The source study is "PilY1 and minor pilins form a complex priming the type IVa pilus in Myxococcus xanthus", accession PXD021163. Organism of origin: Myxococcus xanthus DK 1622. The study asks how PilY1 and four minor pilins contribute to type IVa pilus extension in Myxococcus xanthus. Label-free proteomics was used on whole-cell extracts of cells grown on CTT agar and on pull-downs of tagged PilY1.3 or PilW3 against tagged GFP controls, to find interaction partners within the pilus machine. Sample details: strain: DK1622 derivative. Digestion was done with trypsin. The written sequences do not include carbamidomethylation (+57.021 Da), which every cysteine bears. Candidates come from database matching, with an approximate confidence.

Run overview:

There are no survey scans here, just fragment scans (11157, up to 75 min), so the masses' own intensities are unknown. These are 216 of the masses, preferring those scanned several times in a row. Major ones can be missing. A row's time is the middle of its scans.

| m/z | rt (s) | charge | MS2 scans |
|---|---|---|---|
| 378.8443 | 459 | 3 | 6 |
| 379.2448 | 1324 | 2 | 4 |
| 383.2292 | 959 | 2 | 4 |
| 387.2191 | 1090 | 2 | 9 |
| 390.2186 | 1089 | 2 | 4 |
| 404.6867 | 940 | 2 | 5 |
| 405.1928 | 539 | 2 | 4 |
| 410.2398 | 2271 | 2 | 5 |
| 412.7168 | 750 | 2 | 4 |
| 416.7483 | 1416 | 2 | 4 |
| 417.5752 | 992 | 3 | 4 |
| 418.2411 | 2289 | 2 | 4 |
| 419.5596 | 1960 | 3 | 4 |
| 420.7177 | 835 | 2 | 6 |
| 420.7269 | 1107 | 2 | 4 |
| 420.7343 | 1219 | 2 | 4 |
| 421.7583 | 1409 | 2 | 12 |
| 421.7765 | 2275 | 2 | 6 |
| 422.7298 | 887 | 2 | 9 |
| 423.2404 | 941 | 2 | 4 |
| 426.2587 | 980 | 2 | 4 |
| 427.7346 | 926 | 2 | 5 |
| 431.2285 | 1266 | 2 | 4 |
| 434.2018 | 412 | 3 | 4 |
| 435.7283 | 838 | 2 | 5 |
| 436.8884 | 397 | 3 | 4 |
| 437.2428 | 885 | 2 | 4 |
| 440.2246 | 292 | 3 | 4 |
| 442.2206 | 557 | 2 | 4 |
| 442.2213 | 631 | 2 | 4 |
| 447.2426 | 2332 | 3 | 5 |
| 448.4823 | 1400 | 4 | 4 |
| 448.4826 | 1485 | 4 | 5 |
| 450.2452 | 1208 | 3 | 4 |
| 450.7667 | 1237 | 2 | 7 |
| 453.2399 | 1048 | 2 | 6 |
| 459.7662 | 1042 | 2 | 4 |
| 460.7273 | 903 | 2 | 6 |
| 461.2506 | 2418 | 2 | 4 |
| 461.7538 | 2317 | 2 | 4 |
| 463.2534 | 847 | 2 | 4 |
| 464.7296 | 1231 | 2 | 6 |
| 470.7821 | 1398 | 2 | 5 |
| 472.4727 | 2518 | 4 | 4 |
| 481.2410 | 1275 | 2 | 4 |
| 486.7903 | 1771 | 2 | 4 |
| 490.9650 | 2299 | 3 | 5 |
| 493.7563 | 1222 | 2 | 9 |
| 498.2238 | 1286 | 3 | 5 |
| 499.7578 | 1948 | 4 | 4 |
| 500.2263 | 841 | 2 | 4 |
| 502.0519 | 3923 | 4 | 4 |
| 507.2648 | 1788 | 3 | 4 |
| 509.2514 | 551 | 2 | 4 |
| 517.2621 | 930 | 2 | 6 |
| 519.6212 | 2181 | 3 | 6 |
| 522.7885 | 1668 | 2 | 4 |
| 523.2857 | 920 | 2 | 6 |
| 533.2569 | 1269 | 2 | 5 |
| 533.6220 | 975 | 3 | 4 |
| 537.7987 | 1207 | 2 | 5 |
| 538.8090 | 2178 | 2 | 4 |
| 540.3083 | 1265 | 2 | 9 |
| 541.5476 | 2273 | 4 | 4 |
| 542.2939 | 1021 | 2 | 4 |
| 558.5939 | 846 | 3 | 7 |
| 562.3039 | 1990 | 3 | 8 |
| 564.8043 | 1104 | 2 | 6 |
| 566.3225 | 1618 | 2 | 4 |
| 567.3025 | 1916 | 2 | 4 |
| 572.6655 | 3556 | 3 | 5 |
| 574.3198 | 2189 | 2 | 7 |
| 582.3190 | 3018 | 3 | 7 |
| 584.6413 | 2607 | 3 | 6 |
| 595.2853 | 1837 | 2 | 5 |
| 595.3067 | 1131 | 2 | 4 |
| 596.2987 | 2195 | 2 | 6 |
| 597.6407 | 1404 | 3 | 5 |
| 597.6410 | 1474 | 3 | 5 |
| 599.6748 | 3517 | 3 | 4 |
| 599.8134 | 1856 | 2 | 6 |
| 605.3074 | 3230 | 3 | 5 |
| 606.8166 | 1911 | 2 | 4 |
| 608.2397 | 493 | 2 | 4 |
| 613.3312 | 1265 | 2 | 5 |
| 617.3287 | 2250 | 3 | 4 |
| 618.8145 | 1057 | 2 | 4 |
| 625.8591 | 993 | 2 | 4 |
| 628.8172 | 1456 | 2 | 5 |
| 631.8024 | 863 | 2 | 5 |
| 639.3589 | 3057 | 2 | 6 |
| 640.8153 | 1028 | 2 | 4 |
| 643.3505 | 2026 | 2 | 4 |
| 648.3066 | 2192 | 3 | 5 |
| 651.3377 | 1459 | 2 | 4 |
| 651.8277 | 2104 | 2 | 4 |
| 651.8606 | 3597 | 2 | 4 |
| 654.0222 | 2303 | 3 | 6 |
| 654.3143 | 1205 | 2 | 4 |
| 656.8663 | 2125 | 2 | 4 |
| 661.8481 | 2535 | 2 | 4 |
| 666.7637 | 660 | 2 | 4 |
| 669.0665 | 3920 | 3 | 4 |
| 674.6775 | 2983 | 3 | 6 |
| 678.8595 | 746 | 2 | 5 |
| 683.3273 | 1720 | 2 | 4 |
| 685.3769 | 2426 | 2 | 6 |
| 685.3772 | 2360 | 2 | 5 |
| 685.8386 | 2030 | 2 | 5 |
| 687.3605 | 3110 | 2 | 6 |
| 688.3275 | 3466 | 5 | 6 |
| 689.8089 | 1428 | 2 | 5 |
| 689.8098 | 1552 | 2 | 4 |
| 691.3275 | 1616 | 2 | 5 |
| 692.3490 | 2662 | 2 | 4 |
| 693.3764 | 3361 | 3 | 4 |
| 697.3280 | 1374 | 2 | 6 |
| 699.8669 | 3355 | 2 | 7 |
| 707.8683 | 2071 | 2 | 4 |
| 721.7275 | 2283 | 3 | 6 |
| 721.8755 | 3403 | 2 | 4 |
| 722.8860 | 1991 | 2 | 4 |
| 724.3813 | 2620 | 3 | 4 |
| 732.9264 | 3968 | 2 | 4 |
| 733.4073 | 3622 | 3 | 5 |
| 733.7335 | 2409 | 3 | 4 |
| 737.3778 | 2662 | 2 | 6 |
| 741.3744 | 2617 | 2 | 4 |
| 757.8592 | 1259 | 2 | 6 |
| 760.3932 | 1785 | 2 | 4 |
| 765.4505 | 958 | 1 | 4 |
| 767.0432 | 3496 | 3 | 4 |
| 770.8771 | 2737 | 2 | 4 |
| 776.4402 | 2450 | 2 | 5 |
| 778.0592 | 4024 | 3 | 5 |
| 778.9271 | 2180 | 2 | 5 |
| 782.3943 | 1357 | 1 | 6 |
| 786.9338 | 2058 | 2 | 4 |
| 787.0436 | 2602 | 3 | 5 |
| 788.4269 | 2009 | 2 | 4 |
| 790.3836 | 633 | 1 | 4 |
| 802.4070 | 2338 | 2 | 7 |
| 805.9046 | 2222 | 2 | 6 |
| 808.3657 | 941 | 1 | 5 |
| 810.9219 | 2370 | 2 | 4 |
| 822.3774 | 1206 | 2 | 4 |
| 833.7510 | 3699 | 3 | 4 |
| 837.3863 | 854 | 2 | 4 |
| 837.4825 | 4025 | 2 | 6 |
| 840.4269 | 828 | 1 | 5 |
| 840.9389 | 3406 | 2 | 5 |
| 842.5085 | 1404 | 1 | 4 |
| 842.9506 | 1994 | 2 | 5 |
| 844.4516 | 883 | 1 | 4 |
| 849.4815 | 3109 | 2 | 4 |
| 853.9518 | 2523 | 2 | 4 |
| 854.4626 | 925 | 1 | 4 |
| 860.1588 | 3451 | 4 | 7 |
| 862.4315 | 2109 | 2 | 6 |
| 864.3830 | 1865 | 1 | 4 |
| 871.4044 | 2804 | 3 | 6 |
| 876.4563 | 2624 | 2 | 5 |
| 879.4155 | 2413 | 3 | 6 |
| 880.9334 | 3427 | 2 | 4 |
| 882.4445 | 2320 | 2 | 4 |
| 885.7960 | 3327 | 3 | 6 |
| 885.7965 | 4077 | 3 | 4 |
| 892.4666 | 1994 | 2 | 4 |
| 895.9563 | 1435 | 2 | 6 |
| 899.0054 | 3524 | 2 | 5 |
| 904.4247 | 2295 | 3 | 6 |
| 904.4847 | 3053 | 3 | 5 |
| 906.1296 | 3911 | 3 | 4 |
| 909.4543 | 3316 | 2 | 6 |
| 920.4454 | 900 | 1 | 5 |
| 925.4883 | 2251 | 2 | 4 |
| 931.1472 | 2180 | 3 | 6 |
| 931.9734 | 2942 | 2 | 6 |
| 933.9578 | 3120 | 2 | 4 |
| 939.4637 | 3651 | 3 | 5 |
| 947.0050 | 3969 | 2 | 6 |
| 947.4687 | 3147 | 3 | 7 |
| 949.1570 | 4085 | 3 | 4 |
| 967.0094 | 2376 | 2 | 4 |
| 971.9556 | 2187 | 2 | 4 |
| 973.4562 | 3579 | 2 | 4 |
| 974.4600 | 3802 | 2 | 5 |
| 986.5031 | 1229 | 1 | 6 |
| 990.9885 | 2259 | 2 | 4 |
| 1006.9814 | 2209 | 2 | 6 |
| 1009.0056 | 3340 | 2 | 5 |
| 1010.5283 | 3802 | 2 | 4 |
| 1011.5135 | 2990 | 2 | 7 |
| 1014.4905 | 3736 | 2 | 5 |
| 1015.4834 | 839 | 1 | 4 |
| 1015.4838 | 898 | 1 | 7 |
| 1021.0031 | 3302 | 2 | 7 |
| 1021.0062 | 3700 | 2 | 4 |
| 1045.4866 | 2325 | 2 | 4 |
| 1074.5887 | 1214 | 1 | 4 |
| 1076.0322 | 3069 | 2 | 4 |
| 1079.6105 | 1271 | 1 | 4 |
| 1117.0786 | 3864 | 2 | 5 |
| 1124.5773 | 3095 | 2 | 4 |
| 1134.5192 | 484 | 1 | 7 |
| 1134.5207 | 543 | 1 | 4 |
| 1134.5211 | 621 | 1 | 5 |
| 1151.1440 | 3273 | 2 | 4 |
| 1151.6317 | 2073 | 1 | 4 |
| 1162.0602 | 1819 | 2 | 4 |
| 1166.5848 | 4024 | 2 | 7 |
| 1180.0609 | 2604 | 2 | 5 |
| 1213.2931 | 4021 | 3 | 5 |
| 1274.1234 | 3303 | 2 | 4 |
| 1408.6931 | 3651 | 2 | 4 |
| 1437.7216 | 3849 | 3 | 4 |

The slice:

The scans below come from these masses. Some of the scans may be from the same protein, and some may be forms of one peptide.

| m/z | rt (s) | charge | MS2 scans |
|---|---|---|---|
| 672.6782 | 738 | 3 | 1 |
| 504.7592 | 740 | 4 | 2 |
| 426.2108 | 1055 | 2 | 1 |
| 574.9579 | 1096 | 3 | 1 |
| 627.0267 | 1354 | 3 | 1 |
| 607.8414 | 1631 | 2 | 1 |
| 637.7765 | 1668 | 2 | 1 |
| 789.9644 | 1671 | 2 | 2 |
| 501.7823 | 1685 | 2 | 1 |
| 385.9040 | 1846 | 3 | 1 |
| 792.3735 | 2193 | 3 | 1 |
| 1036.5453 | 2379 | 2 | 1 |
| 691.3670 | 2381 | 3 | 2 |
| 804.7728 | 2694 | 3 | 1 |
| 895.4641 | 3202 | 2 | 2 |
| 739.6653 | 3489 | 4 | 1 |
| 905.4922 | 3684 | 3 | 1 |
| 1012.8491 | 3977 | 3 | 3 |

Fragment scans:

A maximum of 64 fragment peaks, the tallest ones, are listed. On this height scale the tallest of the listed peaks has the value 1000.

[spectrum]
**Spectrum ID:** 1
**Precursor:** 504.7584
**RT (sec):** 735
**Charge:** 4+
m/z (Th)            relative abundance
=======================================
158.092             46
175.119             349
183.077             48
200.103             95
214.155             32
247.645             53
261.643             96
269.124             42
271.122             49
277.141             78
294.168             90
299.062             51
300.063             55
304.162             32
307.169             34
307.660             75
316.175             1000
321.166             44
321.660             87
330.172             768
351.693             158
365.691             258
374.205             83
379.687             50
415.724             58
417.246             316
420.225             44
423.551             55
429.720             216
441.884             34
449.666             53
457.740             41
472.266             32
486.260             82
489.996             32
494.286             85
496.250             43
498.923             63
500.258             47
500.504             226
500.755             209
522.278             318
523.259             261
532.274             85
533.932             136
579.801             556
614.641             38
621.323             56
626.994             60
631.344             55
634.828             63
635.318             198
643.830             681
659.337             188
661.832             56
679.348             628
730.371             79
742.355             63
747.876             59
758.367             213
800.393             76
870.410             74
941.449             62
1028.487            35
Peptide matches: {"HRVEHAQIMRPEDIER": "99%"}
Source protein: Lipoprotein (MXAN_0659, Q1DEJ6)
Annotated peaks:
175.119	y1
304.162	y2
417.246	y3
532.274	y4
758.367	y6
379.687	y6^2
457.740	y7^2
523.259	y8^2
579.801	y9^2
643.830	y10^2
679.348	y11^2
747.876	y12^2
498.923	y12^3
626.994	y15^3
294.168	b2
522.278	b4
261.643	b4^2
659.337	b5
330.172	b5^2
730.371	b6
365.691	b6^2
429.720	b7^2
486.260	b8^2
420.225	b10^3
800.393	b13^2
533.932	b13^3
614.641	b15^3
158.092	y1-NH3
1028.487	y8-NH3
634.828	y10-H2O^2
635.318	y10-NH3^2
277.141	b2-NH3
321.166	b5-H2O^2
321.660	b5-NH3^2
621.323	b10-NH3^2
494.286	a4
631.344	a5
500.258	prec-H2O^4
500.504	prec-NH3^4
200.103	internal AQ
500.755	prec-NH3^4 iso1

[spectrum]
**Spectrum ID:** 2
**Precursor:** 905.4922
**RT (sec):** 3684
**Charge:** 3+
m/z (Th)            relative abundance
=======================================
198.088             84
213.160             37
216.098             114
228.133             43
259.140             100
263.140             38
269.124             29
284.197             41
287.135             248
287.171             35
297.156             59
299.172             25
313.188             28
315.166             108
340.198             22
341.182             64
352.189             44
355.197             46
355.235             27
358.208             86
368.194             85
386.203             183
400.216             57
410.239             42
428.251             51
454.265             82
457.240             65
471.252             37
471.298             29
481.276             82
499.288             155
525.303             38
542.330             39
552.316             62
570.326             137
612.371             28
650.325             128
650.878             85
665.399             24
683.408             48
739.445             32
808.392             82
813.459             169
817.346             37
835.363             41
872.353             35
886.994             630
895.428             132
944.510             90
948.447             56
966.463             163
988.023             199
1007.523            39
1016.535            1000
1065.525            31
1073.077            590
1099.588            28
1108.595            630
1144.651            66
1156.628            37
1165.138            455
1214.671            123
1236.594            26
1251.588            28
Peptide matches: {"ASGAVLALGSDFPVERPNVLAGLYAAR": "90%"}
Source protein: Lipoprotein (MXAN_0659, Q1DEJ6)
Annotated peaks:
1144.651	y11
650.878	y12^2
813.459	y15^2
886.994	y16^2
944.510	y17^2
988.023	y18^2
1016.535	y19^2
1073.077	y20^2
1108.595	y21^2
1165.138	y22^2
1214.671	y23^2
216.098	b3
287.135	b4
386.203	b5
499.288	b6
570.326	b7
683.408	b8
1007.523	y19-H2O^2
1099.588	y21-H2O^2
1156.628	y22-NH3^2
198.088	b3-H2O
269.124	b4-H2O
368.194	b5-H2O
481.276	b6-H2O
552.316	b7-H2O
665.399	b8-H2O
259.140	a4
358.208	a5
542.330	a7
213.160	internal VL
228.133	internal GAV
284.197	internal AVL
315.166	internal SGAV
355.235	internal AVLA

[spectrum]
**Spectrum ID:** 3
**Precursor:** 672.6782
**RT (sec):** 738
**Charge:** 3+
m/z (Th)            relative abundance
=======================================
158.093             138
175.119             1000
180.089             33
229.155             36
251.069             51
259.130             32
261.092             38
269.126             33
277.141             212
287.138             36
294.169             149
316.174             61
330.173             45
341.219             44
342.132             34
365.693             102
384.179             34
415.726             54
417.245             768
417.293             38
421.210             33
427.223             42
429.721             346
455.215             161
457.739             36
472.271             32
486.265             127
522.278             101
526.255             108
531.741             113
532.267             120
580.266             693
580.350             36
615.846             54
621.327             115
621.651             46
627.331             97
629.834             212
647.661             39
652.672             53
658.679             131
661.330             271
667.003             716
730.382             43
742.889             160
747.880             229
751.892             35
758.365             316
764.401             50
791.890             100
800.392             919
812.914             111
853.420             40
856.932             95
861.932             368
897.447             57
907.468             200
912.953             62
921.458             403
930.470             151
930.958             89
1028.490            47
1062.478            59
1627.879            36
Same neutral mass as scan 1, in a different charge state and at about the same time. Recurring here: scan 1's b8^2, b13^2, y1, y3, y4, y6, y7^2 and y12^2.
Peptide matches: {"HRVEHAQIMRPEDIER": "99%"}
Source protein: Lipoprotein (MXAN_0659, Q1DEJ6)
Annotated peaks:
175.119	y1
417.245	y3
532.267	y4
758.365	y6
457.739	y7^2
747.880	y12^2
861.932	y14^2
294.169	b2
522.278	b4
330.173	b5^2
730.382	b6
365.693	b6^2
429.721	b7^2
486.265	b8^2
629.834	b10^2
742.889	b12^2
800.392	b13^2
856.932	b14^2
921.458	b15^2
158.093	y1-NH3
287.138	y2-NH3
897.447	y7-NH3
1028.490	y8-NH3
853.420	y14-NH3^2
277.141	b2-NH3
421.210	b7-NH3^2
621.327	b10-NH3^2
791.890	b13-NH3^2
912.953	b15-NH3^2
667.003	prec-NH3^3
342.132	internal PED
455.215	internal PEDI

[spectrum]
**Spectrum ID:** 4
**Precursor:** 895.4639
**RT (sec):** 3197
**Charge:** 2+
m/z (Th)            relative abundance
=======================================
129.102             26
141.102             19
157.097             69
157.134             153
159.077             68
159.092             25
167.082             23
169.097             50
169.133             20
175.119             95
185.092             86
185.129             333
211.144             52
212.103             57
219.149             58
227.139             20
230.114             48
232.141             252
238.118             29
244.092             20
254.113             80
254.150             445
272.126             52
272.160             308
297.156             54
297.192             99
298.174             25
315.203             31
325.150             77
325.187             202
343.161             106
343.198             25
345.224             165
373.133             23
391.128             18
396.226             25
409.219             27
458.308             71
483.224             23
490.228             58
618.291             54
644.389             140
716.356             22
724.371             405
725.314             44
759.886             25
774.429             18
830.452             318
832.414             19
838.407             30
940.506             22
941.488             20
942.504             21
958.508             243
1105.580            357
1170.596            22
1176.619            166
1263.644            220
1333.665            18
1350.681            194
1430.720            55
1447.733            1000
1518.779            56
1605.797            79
Peptide matches: {"LASAPSSAFQGEWLLGR": "99%"}
Source protein: Lipoprotein (MXAN_0659, Q1DEJ6)
Annotated peaks:
175.119	y1
232.141	y2
345.224	y3
458.308	y4
644.389	y5
830.452	y7
958.508	y8
1105.580	y9
1176.619	y10
1263.644	y11
1350.681	y12
1447.733	y13
724.371	y13^2
1518.779	y14
759.886	y14^2
1605.797	y15
185.129	b2
272.160	b3
343.198	b4
832.414	b9
940.506	y8-H2O
941.488	y8-NH3
1333.665	y12-NH3
254.150	b3-H2O
325.187	b4-H2O
157.134	a2
315.203	a4
141.102	internal AP-CO
157.097	internal PS-CO
159.077	internal AS
167.082	internal PS-H2O
169.097	internal AP
185.092	internal PS
212.103	internal ASA-H2O
230.114	internal ASA
254.113	internal PSS-H2O
272.126	internal PSS
343.161	internal SAPS
490.228	internal PSSAF
618.291	internal PSSAFQ
159.092	imm W

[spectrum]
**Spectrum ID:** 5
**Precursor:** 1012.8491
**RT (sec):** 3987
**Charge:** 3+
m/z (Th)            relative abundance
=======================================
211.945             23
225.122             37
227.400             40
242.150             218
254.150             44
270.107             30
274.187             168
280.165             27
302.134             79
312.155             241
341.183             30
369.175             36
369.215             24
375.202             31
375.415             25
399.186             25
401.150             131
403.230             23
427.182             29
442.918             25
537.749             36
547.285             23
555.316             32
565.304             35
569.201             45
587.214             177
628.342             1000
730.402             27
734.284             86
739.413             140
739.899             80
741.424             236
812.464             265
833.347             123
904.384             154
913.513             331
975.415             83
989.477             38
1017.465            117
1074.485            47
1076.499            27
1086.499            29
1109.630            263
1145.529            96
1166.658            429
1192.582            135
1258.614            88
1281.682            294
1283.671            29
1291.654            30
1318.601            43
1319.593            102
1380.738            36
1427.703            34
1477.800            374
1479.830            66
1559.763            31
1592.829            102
Peptide matches: {"LQPGMDADFVALSVDPVDGPVTALPGAEVR": "99%"}
Source protein: Lipoprotein (MXAN_0659, Q1DEJ6)
Annotated peaks:
274.187	y2
403.230	y3
628.342	y6
741.424	y7
812.464	y8
913.513	y9
1109.630	y11
555.316	y11^2
1166.658	y12
1281.682	y13
1380.738	y14
1477.800	y15
739.413	y15^2
1592.829	y16
242.150	b2
975.415	b9
1074.485	b10
1145.529	b11
1258.614	b12
730.402	y15-H2O^2
225.122	b2-NH3
1427.703	b14-NH3
254.150	internal GPV
270.107	internal DGP
302.134	internal SVD
312.155	internal VDP
369.175	internal PVDG
369.215	internal PVTA
399.186	internal SVDP
401.150	internal PGMD
427.182	internal DPVD
587.214	internal PGMDAD

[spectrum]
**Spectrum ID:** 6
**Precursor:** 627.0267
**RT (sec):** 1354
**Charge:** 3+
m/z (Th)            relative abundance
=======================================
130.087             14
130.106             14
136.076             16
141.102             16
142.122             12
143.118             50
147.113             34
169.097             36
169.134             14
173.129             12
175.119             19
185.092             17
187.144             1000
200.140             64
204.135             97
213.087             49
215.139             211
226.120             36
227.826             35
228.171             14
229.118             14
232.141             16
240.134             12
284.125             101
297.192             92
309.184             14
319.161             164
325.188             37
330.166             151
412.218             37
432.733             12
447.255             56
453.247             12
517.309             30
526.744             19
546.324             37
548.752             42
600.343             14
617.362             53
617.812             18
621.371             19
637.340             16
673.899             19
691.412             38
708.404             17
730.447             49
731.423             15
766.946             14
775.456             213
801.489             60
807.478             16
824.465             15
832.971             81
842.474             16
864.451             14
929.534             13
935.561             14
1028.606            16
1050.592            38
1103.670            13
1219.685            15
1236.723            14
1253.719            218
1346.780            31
Peptide matches: {"TLDPAKPQVQALAVKDGK": "99%"}
Source protein: Lipoprotein (MXAN_0659, Q1DEJ6)
Annotated peaks:
147.113	y1
204.135	y2
319.161	y3
447.255	y4
546.324	y5
617.362	y6
309.184	y6^2
730.447	y7
801.489	y8
929.534	y9
1028.606	y10
1253.719	y12
691.412	y13^2
775.456	y15^2
517.309	y15^3
832.971	y16^2
215.139	b2
330.166	b3
130.087	y1-NH3
766.946	y15-NH3^2
708.404	b14-NH3^2
187.144	a2
141.102	internal PA-CO
169.097	internal PA
185.092	internal DP-CO
200.140	internal AK
213.087	internal DP
226.120	internal PQ
228.171	internal VK
229.118	internal LD
284.125	internal DPA
297.192	internal PAK
325.188	internal PQV
412.218	internal DPAK
453.247	internal PQVQ
621.371	internal PAKPQV

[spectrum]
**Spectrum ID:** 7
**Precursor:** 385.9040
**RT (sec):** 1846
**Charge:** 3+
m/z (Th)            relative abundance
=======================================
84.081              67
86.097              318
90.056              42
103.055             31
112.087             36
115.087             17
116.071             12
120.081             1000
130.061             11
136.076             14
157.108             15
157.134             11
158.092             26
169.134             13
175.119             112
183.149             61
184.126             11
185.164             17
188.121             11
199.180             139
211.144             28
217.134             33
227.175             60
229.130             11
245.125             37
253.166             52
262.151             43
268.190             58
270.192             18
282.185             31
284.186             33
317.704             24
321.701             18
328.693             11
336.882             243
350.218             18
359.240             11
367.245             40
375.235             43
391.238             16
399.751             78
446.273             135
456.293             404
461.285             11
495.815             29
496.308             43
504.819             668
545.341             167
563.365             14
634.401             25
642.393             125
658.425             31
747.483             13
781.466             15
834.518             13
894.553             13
Peptide matches: {"FPLRPVALSR": "99%"}
Source protein: Lipoprotein (MXAN_0659, Q1DEJ6)
Annotated peaks:
175.119	y1
262.151	y2
375.235	y3
188.121	y3^2
446.273	y4
545.341	y5
642.393	y6
321.701	y6^2
399.751	y7^2
456.293	y8^2
504.819	y9^2
336.882	y9^3
781.466	b7
391.238	b7^2
894.553	b8
157.108	y1-H2O
158.092	y1-NH3
495.815	y9-H2O^2
496.308	b4-H2O
217.134	a2
183.149	internal PL-CO
211.144	internal PL
270.192	internal LR
367.245	internal PLR
563.365	internal PLRPV
634.401	internal PLRPVA
86.097	imm L/I
112.087	imm R-NH3
120.081	imm F

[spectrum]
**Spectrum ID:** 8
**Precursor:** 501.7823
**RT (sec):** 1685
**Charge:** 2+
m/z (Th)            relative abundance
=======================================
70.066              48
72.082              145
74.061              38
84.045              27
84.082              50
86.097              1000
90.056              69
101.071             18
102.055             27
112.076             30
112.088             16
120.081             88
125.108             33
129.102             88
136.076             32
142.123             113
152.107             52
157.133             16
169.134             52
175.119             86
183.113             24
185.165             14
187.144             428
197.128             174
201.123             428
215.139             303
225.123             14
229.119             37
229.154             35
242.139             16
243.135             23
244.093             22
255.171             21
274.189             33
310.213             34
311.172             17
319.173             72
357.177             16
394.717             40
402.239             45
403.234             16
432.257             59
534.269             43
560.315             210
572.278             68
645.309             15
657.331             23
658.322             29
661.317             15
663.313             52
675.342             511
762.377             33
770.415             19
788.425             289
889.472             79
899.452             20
Peptide matches: {"LTLDGALGSR": "99%"}
Source protein: Lipoprotein (MXAN_0659, Q1DEJ6)
Annotated peaks:
175.119	y1
319.173	y3
432.257	y4
560.315	y6
675.342	y7
788.425	y8
394.717	y8^2
889.472	y9
215.139	b2
657.331	y7-H2O
658.322	y7-NH3
770.415	y8-H2O
197.128	b2-H2O
310.213	b3-H2O
187.144	a2
201.123	internal LD-CO
229.119	internal LD
244.093	internal DGA
357.177	internal LDGA
74.061	imm T
86.097	imm L/I
112.088	imm R-NH3

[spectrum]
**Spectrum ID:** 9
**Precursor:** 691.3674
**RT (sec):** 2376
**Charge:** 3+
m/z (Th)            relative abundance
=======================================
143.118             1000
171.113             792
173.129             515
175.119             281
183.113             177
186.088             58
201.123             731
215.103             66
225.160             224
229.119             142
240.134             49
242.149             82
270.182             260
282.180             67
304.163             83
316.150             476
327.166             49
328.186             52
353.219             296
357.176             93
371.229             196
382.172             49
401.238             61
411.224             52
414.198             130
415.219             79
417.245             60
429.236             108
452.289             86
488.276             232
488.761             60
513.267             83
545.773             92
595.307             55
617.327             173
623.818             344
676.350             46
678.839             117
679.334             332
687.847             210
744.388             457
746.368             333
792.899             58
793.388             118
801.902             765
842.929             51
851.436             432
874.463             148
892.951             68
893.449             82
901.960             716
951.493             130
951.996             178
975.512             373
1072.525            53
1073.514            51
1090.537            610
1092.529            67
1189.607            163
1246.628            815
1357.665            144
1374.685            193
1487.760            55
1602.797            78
Peptide matches: {"GLVTVDLQGVDTKEEALER": "99%"}
Source protein: Lipoprotein (MXAN_0659, Q1DEJ6)
Annotated peaks:
175.119	y1
304.163	y2
417.245	y3
617.327	y5
746.368	y6
874.463	y7
975.512	y8
1090.537	y9
545.773	y9^2
1189.607	y10
595.307	y10^2
1246.628	y11
623.818	y11^2
1374.685	y12
687.847	y12^2
1487.760	y13
744.388	y13^2
1602.797	y14
801.902	y14^2
851.436	y15^2
901.960	y16^2
951.493	y17^2
171.113	b2
270.182	b3
371.229	b4
1072.525	y9-H2O
1073.514	y9-NH3
1357.665	y12-NH3
678.839	y12-H2O^2
679.334	y12-NH3^2
793.388	y14-NH3^2
842.929	y15-NH3^2
892.951	y16-H2O^2
893.449	y16-NH3^2
353.219	b4-H2O
452.289	b5-H2O
143.118	a2
173.129	internal VT-CO
183.113	internal VT-H2O
186.088	internal QG
201.123	internal VT
215.103	internal VD
229.119	internal DL
242.149	internal LQ
316.150	internal TVD
328.186	internal VDL
357.176	internal DLQ
414.198	internal DLQG
415.219	internal VTVD
429.236	internal TVDL
951.996	y17^2 iso1

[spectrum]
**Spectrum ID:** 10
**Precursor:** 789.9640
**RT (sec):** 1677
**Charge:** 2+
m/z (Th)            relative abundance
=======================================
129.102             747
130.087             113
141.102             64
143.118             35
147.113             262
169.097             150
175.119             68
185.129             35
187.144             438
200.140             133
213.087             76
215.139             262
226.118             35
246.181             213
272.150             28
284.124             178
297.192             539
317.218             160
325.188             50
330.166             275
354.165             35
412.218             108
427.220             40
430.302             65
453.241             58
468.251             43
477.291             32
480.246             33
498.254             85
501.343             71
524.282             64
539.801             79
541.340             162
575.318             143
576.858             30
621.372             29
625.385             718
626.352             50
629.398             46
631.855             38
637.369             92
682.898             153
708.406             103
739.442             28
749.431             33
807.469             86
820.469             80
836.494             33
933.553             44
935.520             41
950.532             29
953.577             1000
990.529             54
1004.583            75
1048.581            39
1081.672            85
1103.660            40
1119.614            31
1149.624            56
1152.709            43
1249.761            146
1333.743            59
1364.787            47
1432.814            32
Relative to scan 6, the neutral mass is about 300.14 Da lighter. Recurring here: scan 6's b2, b3 and y1. Shifted by that mass: scan 6's y5 to 246.181 (y2 here), y6 to 317.218 (y3 here), y7 to 430.302 (y4 here), y8 to 501.343 (y5 here), y9 to 629.398 (y6 here).
Peptide matches: {"TLDPAKPQVQALAVK": "99%"}
Source protein: Lipoprotein (MXAN_0659, Q1DEJ6)
Annotated peaks:
147.113	y1
246.181	y2
317.218	y3
430.302	y4
501.343	y5
629.398	y6
953.577	y9
477.291	y9^2
1081.672	y10
541.340	y10^2
1152.709	y11
576.858	y11^2
1249.761	y12
625.385	y12^2
1364.787	y13
682.898	y13^2
739.442	y14^2
215.139	b2
330.166	b3
427.220	b4
498.254	b5
626.352	b6
950.532	b9
539.801	b10^2
1149.624	b11
575.318	b11^2
631.855	b12^2
1333.743	b13
1432.814	b14
129.102	y1-H2O
130.087	y1-NH3
480.246	b5-H2O
187.144	a2
141.102	internal PA-CO
169.097	internal PA
185.129	internal AL
200.140	internal AK
213.087	internal DP
226.118	internal PQ
284.124	internal DPA
297.192	internal PAK
325.188	internal PQV
412.218	internal DPAK
524.282	internal PQVQA
621.372	internal PAKPQV
637.369	internal PQVQAL

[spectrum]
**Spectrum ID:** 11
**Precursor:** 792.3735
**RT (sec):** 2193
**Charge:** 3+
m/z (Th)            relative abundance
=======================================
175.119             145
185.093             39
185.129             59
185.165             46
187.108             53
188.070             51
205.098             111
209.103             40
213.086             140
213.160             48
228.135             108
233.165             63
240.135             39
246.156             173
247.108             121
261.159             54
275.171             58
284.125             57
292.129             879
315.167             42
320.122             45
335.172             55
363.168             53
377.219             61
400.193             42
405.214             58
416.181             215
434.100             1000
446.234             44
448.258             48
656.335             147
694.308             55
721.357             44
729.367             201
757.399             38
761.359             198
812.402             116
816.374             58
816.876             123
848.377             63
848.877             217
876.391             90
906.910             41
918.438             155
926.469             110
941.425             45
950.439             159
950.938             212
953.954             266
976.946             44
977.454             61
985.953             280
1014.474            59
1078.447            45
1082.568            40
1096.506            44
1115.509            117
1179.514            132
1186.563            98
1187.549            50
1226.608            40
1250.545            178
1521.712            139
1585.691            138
Peptide matches: {"SGFIASVQPTHATSDM[Oxidation]PWAEAR": "99%"}
Source protein: Lipoprotein (MXAN_0659, Q1DEJ6)
Annotated peaks:
175.119	y1
246.156	y2
446.234	y4
729.367	y6
876.391	y7
1078.447	y9
1179.514	y10
1250.545	y11
694.308	y12^2
1585.691	y14
906.910	y16^2
950.439	y17^2
985.953	y18^2
292.129	b3
405.214	b4
812.402	y7-CH4SO
1115.509	y10-CH4SO
1521.712	y14-CH4SO
848.377	y15-H2O^2
848.877	y15-NH3^2
918.438	y17-CH4SO^2
941.425	y17-H2O^2
953.954	y18-CH4SO^2
976.946	y18-H2O^2
977.454	y18-NH3^2
377.219	a4
315.167	internal SVQ
950.938	y17^2 iso1

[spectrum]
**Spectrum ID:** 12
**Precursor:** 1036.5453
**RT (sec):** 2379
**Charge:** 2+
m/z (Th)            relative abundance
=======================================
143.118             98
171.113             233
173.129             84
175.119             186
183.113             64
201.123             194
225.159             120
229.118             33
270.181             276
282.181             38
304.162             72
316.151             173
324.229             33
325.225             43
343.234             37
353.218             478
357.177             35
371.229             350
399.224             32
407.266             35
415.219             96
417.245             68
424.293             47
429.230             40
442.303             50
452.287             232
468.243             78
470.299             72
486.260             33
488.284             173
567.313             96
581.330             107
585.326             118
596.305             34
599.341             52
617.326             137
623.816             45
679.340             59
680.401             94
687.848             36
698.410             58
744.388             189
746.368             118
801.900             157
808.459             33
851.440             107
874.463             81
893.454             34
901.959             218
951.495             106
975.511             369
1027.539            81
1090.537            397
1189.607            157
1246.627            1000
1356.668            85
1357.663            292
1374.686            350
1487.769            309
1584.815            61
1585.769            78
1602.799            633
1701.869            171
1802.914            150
The same neutral mass as scan 9, at another charge and at about the same time. The peaks in common include scan 9's y12^2, y13, y13^2, y14, y14^2, y15^2, y16^2 and y17^2.
Peptide matches: {"GLVTVDLQGVDTKEEALER": "99%"}
Source protein: Lipoprotein (MXAN_0659, Q1DEJ6)
Annotated peaks:
175.119	y1
304.162	y2
417.245	y3
488.284	y4
617.326	y5
746.368	y6
874.463	y7
975.511	y8
1090.537	y9
1189.607	y10
1246.627	y11
623.816	y11^2
1374.686	y12
687.848	y12^2
1487.769	y13
744.388	y13^2
1602.799	y14
801.900	y14^2
1701.869	y15
851.440	y15^2
1802.914	y16
901.959	y16^2
951.495	y17^2
171.113	b2
270.181	b3
371.229	b4
470.299	b5
585.326	b6
698.410	b7
1584.815	b15
1356.668	y12-H2O
1357.663	y12-NH3
679.340	y12-NH3^2
1585.769	y14-NH3
893.454	y16-NH3^2
353.218	b4-H2O
452.287	b5-H2O
567.313	b6-H2O
680.401	b7-H2O
808.459	b8-H2O
143.118	a2
343.234	a4
442.303	a5
1027.539	prec-H2O^2
173.129	internal VT-CO
183.113	internal VT-H2O
201.123	internal VT
229.118	internal DL
316.151	internal TVD
357.177	internal DLQ
415.219	internal VTVD

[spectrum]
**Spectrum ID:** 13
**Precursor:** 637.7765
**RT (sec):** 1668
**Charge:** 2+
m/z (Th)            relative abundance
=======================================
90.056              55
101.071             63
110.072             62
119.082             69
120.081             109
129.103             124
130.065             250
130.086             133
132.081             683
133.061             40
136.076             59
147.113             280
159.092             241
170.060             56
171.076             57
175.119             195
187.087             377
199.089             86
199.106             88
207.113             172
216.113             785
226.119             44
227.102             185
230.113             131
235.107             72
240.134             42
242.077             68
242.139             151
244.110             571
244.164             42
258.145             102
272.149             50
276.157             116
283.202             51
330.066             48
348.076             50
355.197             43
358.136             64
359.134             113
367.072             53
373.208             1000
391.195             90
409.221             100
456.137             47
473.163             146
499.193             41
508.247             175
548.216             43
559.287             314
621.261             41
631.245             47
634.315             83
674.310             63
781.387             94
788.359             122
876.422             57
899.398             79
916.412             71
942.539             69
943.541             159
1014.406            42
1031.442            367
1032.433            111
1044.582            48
Peptide matches: {"GWDQNDWPEK": "99%"}
Source protein: Lipoprotein (MXAN_0659, Q1DEJ6)
Annotated peaks:
147.113	y1
276.157	y2
373.208	y3
559.287	y4
674.310	y5
788.359	y6
916.412	y7
1031.442	y8
244.110	b2
359.134	b3
129.103	y1-H2O
130.086	y1-NH3
258.145	y2-H2O
355.197	y3-H2O
899.398	y7-NH3
1014.406	y8-NH3
216.113	a2
199.106	internal PE-CO
227.102	internal PE
358.136	internal DQN
473.163	internal DQND
101.071	imm Q
159.092	imm W

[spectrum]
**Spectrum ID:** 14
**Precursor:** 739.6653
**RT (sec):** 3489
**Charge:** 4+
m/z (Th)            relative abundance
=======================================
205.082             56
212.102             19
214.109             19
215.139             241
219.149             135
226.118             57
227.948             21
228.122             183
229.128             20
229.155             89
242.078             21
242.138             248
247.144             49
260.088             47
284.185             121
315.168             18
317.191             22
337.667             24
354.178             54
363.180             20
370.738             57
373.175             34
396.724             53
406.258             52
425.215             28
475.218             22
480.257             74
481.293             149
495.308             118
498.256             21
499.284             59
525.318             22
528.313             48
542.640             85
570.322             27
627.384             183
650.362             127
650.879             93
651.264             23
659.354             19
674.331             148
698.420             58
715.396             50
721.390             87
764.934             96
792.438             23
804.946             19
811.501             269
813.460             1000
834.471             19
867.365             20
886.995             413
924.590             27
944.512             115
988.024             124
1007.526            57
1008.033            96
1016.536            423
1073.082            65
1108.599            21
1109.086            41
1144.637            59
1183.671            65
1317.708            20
Relative to scan 2, the neutral mass is about 241.18 Da heavier. Shared peaks include that scan's y12^2, y15^2, y16^2, y17^2, y18^2, y19^2, y20^2 and y21^2. Moved by the same mass: that scan's b4 to 528.313 (b6 here), b5 to 627.384 (b7 here), b7 to 811.501 (b9 here), b8 to 924.590 (b10 here).
Peptide matches: {"LKASGAVLALGSDFPVERPNVLAGLYAAR": "99%"}
Source protein: Lipoprotein (MXAN_0659, Q1DEJ6)
Annotated peaks:
317.191	y3
480.257	y4
650.362	y6
721.390	y7
1144.637	y11
650.879	y12^2
715.396	y13^2
764.934	y14^2
813.460	y15^2
542.640	y15^3
886.995	y16^2
944.512	y17^2
988.024	y18^2
1016.536	y19^2
1073.082	y20^2
1108.599	y21^2
528.313	b6
627.384	b7
370.738	b8^2
811.501	b9
406.258	b9^2
924.590	b10
1183.671	b13
229.128	y2-NH3
804.946	y15-NH3^2
1007.526	y19-H2O^2
1008.033	y19-NH3^2
212.102	internal PN
242.078	internal GSD-H2O
260.088	internal GSD
315.168	internal SGAV
373.175	internal LGSD

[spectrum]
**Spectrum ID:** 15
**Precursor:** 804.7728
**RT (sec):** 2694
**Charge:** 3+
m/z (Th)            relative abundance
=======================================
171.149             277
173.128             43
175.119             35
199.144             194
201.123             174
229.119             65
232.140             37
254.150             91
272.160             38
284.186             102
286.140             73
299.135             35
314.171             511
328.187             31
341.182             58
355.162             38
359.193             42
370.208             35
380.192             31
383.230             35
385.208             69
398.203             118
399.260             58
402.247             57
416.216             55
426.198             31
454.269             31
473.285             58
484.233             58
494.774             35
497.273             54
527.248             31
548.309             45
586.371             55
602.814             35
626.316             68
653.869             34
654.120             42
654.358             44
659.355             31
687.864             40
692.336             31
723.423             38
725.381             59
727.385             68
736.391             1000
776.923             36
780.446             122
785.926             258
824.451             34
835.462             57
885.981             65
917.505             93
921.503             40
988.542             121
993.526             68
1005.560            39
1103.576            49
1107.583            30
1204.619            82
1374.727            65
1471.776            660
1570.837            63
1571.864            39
Peptide matches: {"VVDLGSATVVPGLTDAHGHLAGLGR": "99%"}
Source protein: Lipoprotein (MXAN_0659, Q1DEJ6)
Annotated peaks:
175.119	y1
232.140	y2
402.247	y4
473.285	y5
586.371	y6
723.423	y7
780.446	y8
917.505	y9
988.542	y10
494.774	y10^2
1103.576	y11
1204.619	y12
602.814	y12^2
659.355	y13^2
1374.727	y14
687.864	y14^2
1471.776	y15
736.391	y15^2
1570.837	y16
785.926	y16^2
835.462	y17^2
885.981	y18^2
921.503	y19^2
993.526	y21^2
1107.583	y23^2
199.144	b2
314.171	b3
727.385	y15-H2O^2
776.923	y16-H2O^2
725.381	b8-H2O
824.451	b9-H2O
171.149	a2
173.128	internal TV-CO
201.123	internal TV
229.119	internal DL
254.150	internal VPG
272.160	internal ATV
286.140	internal DLG
328.187	internal VDL
359.193	internal SATV
385.208	internal VDLG

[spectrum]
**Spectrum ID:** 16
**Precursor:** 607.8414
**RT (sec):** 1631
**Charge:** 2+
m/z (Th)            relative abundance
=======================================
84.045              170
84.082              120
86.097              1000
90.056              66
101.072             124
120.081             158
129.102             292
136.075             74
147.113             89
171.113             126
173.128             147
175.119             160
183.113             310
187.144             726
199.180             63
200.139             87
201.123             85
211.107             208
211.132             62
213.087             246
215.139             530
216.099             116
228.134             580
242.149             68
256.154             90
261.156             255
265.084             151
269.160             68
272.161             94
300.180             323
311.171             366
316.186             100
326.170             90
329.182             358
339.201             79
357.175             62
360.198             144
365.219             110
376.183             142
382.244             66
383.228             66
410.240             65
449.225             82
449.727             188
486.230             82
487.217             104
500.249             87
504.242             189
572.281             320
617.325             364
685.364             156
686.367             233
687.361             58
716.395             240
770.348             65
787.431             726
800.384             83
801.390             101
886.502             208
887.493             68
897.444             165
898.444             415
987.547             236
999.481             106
Peptide matches: {"LNTVAVLQDNK": "99%"}
Source protein: Branched chain amino acid ABC transporter, periplasmic amino acid-binding protein (MXAN_6665, Q1CXU1)
Annotated peaks:
147.113	y1
261.156	y2
376.183	y3
504.242	y4
617.325	y5
716.395	y6
787.431	y7
886.502	y8
987.547	y9
228.134	b2
329.182	b3
129.102	y1-H2O
486.230	y4-H2O
487.217	y4-NH3
211.107	b2-NH3
311.171	b3-H2O
410.240	b4-H2O
200.139	a2
171.113	internal VA
173.128	internal TV-CO
183.113	internal TV-H2O
201.123	internal TV
216.099	internal NT
242.149	internal LQ
272.161	internal TVA
357.175	internal LQD
84.045	imm Q-NH3
84.082	imm K-NH3
86.097	imm L/I
101.072	imm Q

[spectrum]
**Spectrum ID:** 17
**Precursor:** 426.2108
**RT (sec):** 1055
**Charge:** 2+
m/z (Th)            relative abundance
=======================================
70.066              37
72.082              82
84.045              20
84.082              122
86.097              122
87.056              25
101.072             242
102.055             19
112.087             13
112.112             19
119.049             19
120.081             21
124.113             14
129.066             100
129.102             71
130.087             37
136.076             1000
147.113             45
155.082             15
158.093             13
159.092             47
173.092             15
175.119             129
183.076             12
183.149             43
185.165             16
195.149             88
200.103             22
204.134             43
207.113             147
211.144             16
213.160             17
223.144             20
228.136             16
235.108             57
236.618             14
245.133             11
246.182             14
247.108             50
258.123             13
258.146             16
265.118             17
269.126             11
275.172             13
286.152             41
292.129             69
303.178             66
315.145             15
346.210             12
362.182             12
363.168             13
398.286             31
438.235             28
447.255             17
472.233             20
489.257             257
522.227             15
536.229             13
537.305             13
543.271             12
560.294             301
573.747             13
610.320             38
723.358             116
Peptide matches: {"GAYAWQR": "99%"}
Source protein: Lipoprotein (MXAN_0659, Q1DEJ6)
Annotated peaks:
175.119	y1
303.178	y2
489.257	y3
560.294	y4
723.358	y5
362.182	y5^2
129.066	b2
292.129	b3
363.168	b4
158.093	y1-NH3
286.152	y2-NH3
472.233	y3-NH3
543.271	y4-NH3
101.072	a2
207.113	internal AY-CO
235.108	internal AY
258.123	internal AW
315.145	internal WQ
84.045	imm Q-NH3
112.087	imm R-NH3
136.076	imm Y
159.092	imm W

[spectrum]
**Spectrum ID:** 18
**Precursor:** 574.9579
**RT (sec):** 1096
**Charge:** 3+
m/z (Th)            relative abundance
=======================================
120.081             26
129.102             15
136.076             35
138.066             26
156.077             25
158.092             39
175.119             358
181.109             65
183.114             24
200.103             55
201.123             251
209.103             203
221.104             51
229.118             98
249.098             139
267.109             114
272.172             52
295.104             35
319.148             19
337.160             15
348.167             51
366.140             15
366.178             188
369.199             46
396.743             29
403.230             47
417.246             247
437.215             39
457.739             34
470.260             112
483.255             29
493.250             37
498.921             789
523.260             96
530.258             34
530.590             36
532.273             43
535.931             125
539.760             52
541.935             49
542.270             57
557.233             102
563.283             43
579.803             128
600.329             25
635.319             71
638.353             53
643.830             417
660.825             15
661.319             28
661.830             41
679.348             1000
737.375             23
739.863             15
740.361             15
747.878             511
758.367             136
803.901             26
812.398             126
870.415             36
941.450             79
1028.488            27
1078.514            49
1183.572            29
Relative to scan 1, this peptide measures about 293.15 Da lighter. The peaks in common include scan 1's y6, y7^2, y8^2, y9^2, y10^2, y11^2, y12^2 and y12^3. Shifted by that mass: that scan's b4 to 229.118 (b2 here), b5 to 366.178 (b3 here), b6 to 437.215 (b4 here).
Peptide matches: {"VEHAQIMRPEDIER": "99%"}
Source protein: Lipoprotein (MXAN_0659, Q1DEJ6)
Annotated peaks:
175.119	y1
417.246	y3
532.273	y4
661.319	y5
758.367	y6
457.739	y7^2
523.260	y8^2
579.803	y9^2
643.830	y10^2
679.348	y11^2
747.878	y12^2
498.921	y12^3
812.398	y13^2
541.935	y13^3
229.118	b2
366.178	b3
437.215	b4
483.255	b8^2
158.092	y1-NH3
740.361	y6-H2O
1028.488	y8-NH3
635.319	y10-NH3^2
348.167	b3-H2O
201.123	a2
181.109	internal HA-CO
200.103	internal AQ
209.103	internal HA
249.098	internal EH-H2O
267.109	internal EH
337.160	internal HAQ
542.270	y13^3 iso1

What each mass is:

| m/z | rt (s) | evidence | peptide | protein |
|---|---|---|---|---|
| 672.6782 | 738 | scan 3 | HRVEHAQIMRPEDIER | Lipoprotein (Q1DEJ6) |
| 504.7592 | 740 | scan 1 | HRVEHAQIMRPEDIER | Lipoprotein (Q1DEJ6) |
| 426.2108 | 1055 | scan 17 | GAYAWQR | Lipoprotein (Q1DEJ6) |
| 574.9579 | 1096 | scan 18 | VEHAQIMRPEDIER | Lipoprotein (Q1DEJ6) |
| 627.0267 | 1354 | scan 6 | TLDPAKPQVQALAVKDGK | Lipoprotein (Q1DEJ6) |
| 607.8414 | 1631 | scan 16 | LNTVAVLQDNK | Branched chain amino acid ABC transporter, periplasmic amino acid-binding protein (Q1CXU1) |
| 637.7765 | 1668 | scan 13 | GWDQNDWPEK | Lipoprotein (Q1DEJ6) |
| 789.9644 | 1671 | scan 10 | TLDPAKPQVQALAVK | Lipoprotein (Q1DEJ6) |
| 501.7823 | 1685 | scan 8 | LTLDGALGSR | Lipoprotein (Q1DEJ6) |
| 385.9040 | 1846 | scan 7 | FPLRPVALSR | Lipoprotein (Q1DEJ6) |
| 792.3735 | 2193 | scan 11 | SGFIASVQPTHATSDM[Oxidation]PWAEAR | Lipoprotein (Q1DEJ6) |
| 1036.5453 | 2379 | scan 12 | GLVTVDLQGVDTKEEALER | Lipoprotein (Q1DEJ6) |
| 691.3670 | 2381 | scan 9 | GLVTVDLQGVDTKEEALER | Lipoprotein (Q1DEJ6) |
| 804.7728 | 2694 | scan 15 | VVDLGSATVVPGLTDAHGHLAGLGR | Lipoprotein (Q1DEJ6) |
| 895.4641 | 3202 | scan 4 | LASAPSSAFQGEWLLGR | Lipoprotein (Q1DEJ6) |
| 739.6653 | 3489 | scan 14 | LKASGAVLALGSDFPVERPNVLAGLYAAR | Lipoprotein (Q1DEJ6) |
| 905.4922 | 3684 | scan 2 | ASGAVLALGSDFPVERPNVLAGLYAAR | Lipoprotein (Q1DEJ6) |
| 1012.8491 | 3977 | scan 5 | LQPGMDADFVALSVDPVDGPVTALPGAEVR | Lipoprotein (Q1DEJ6) |

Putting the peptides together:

- Scans 1, 2, 3, 4, 5, 6, 7, 8, 9, 10, 11, 12, 13, 14, 15, 17 and 18: 15 peptides of Lipoprotein (MXAN_0659, Q1DEJ6). These scans cover residues 81-98, 118-188, 200-209, 348-357, 428-443, 447-468, 476-511 and 556-585 of its 600 residues.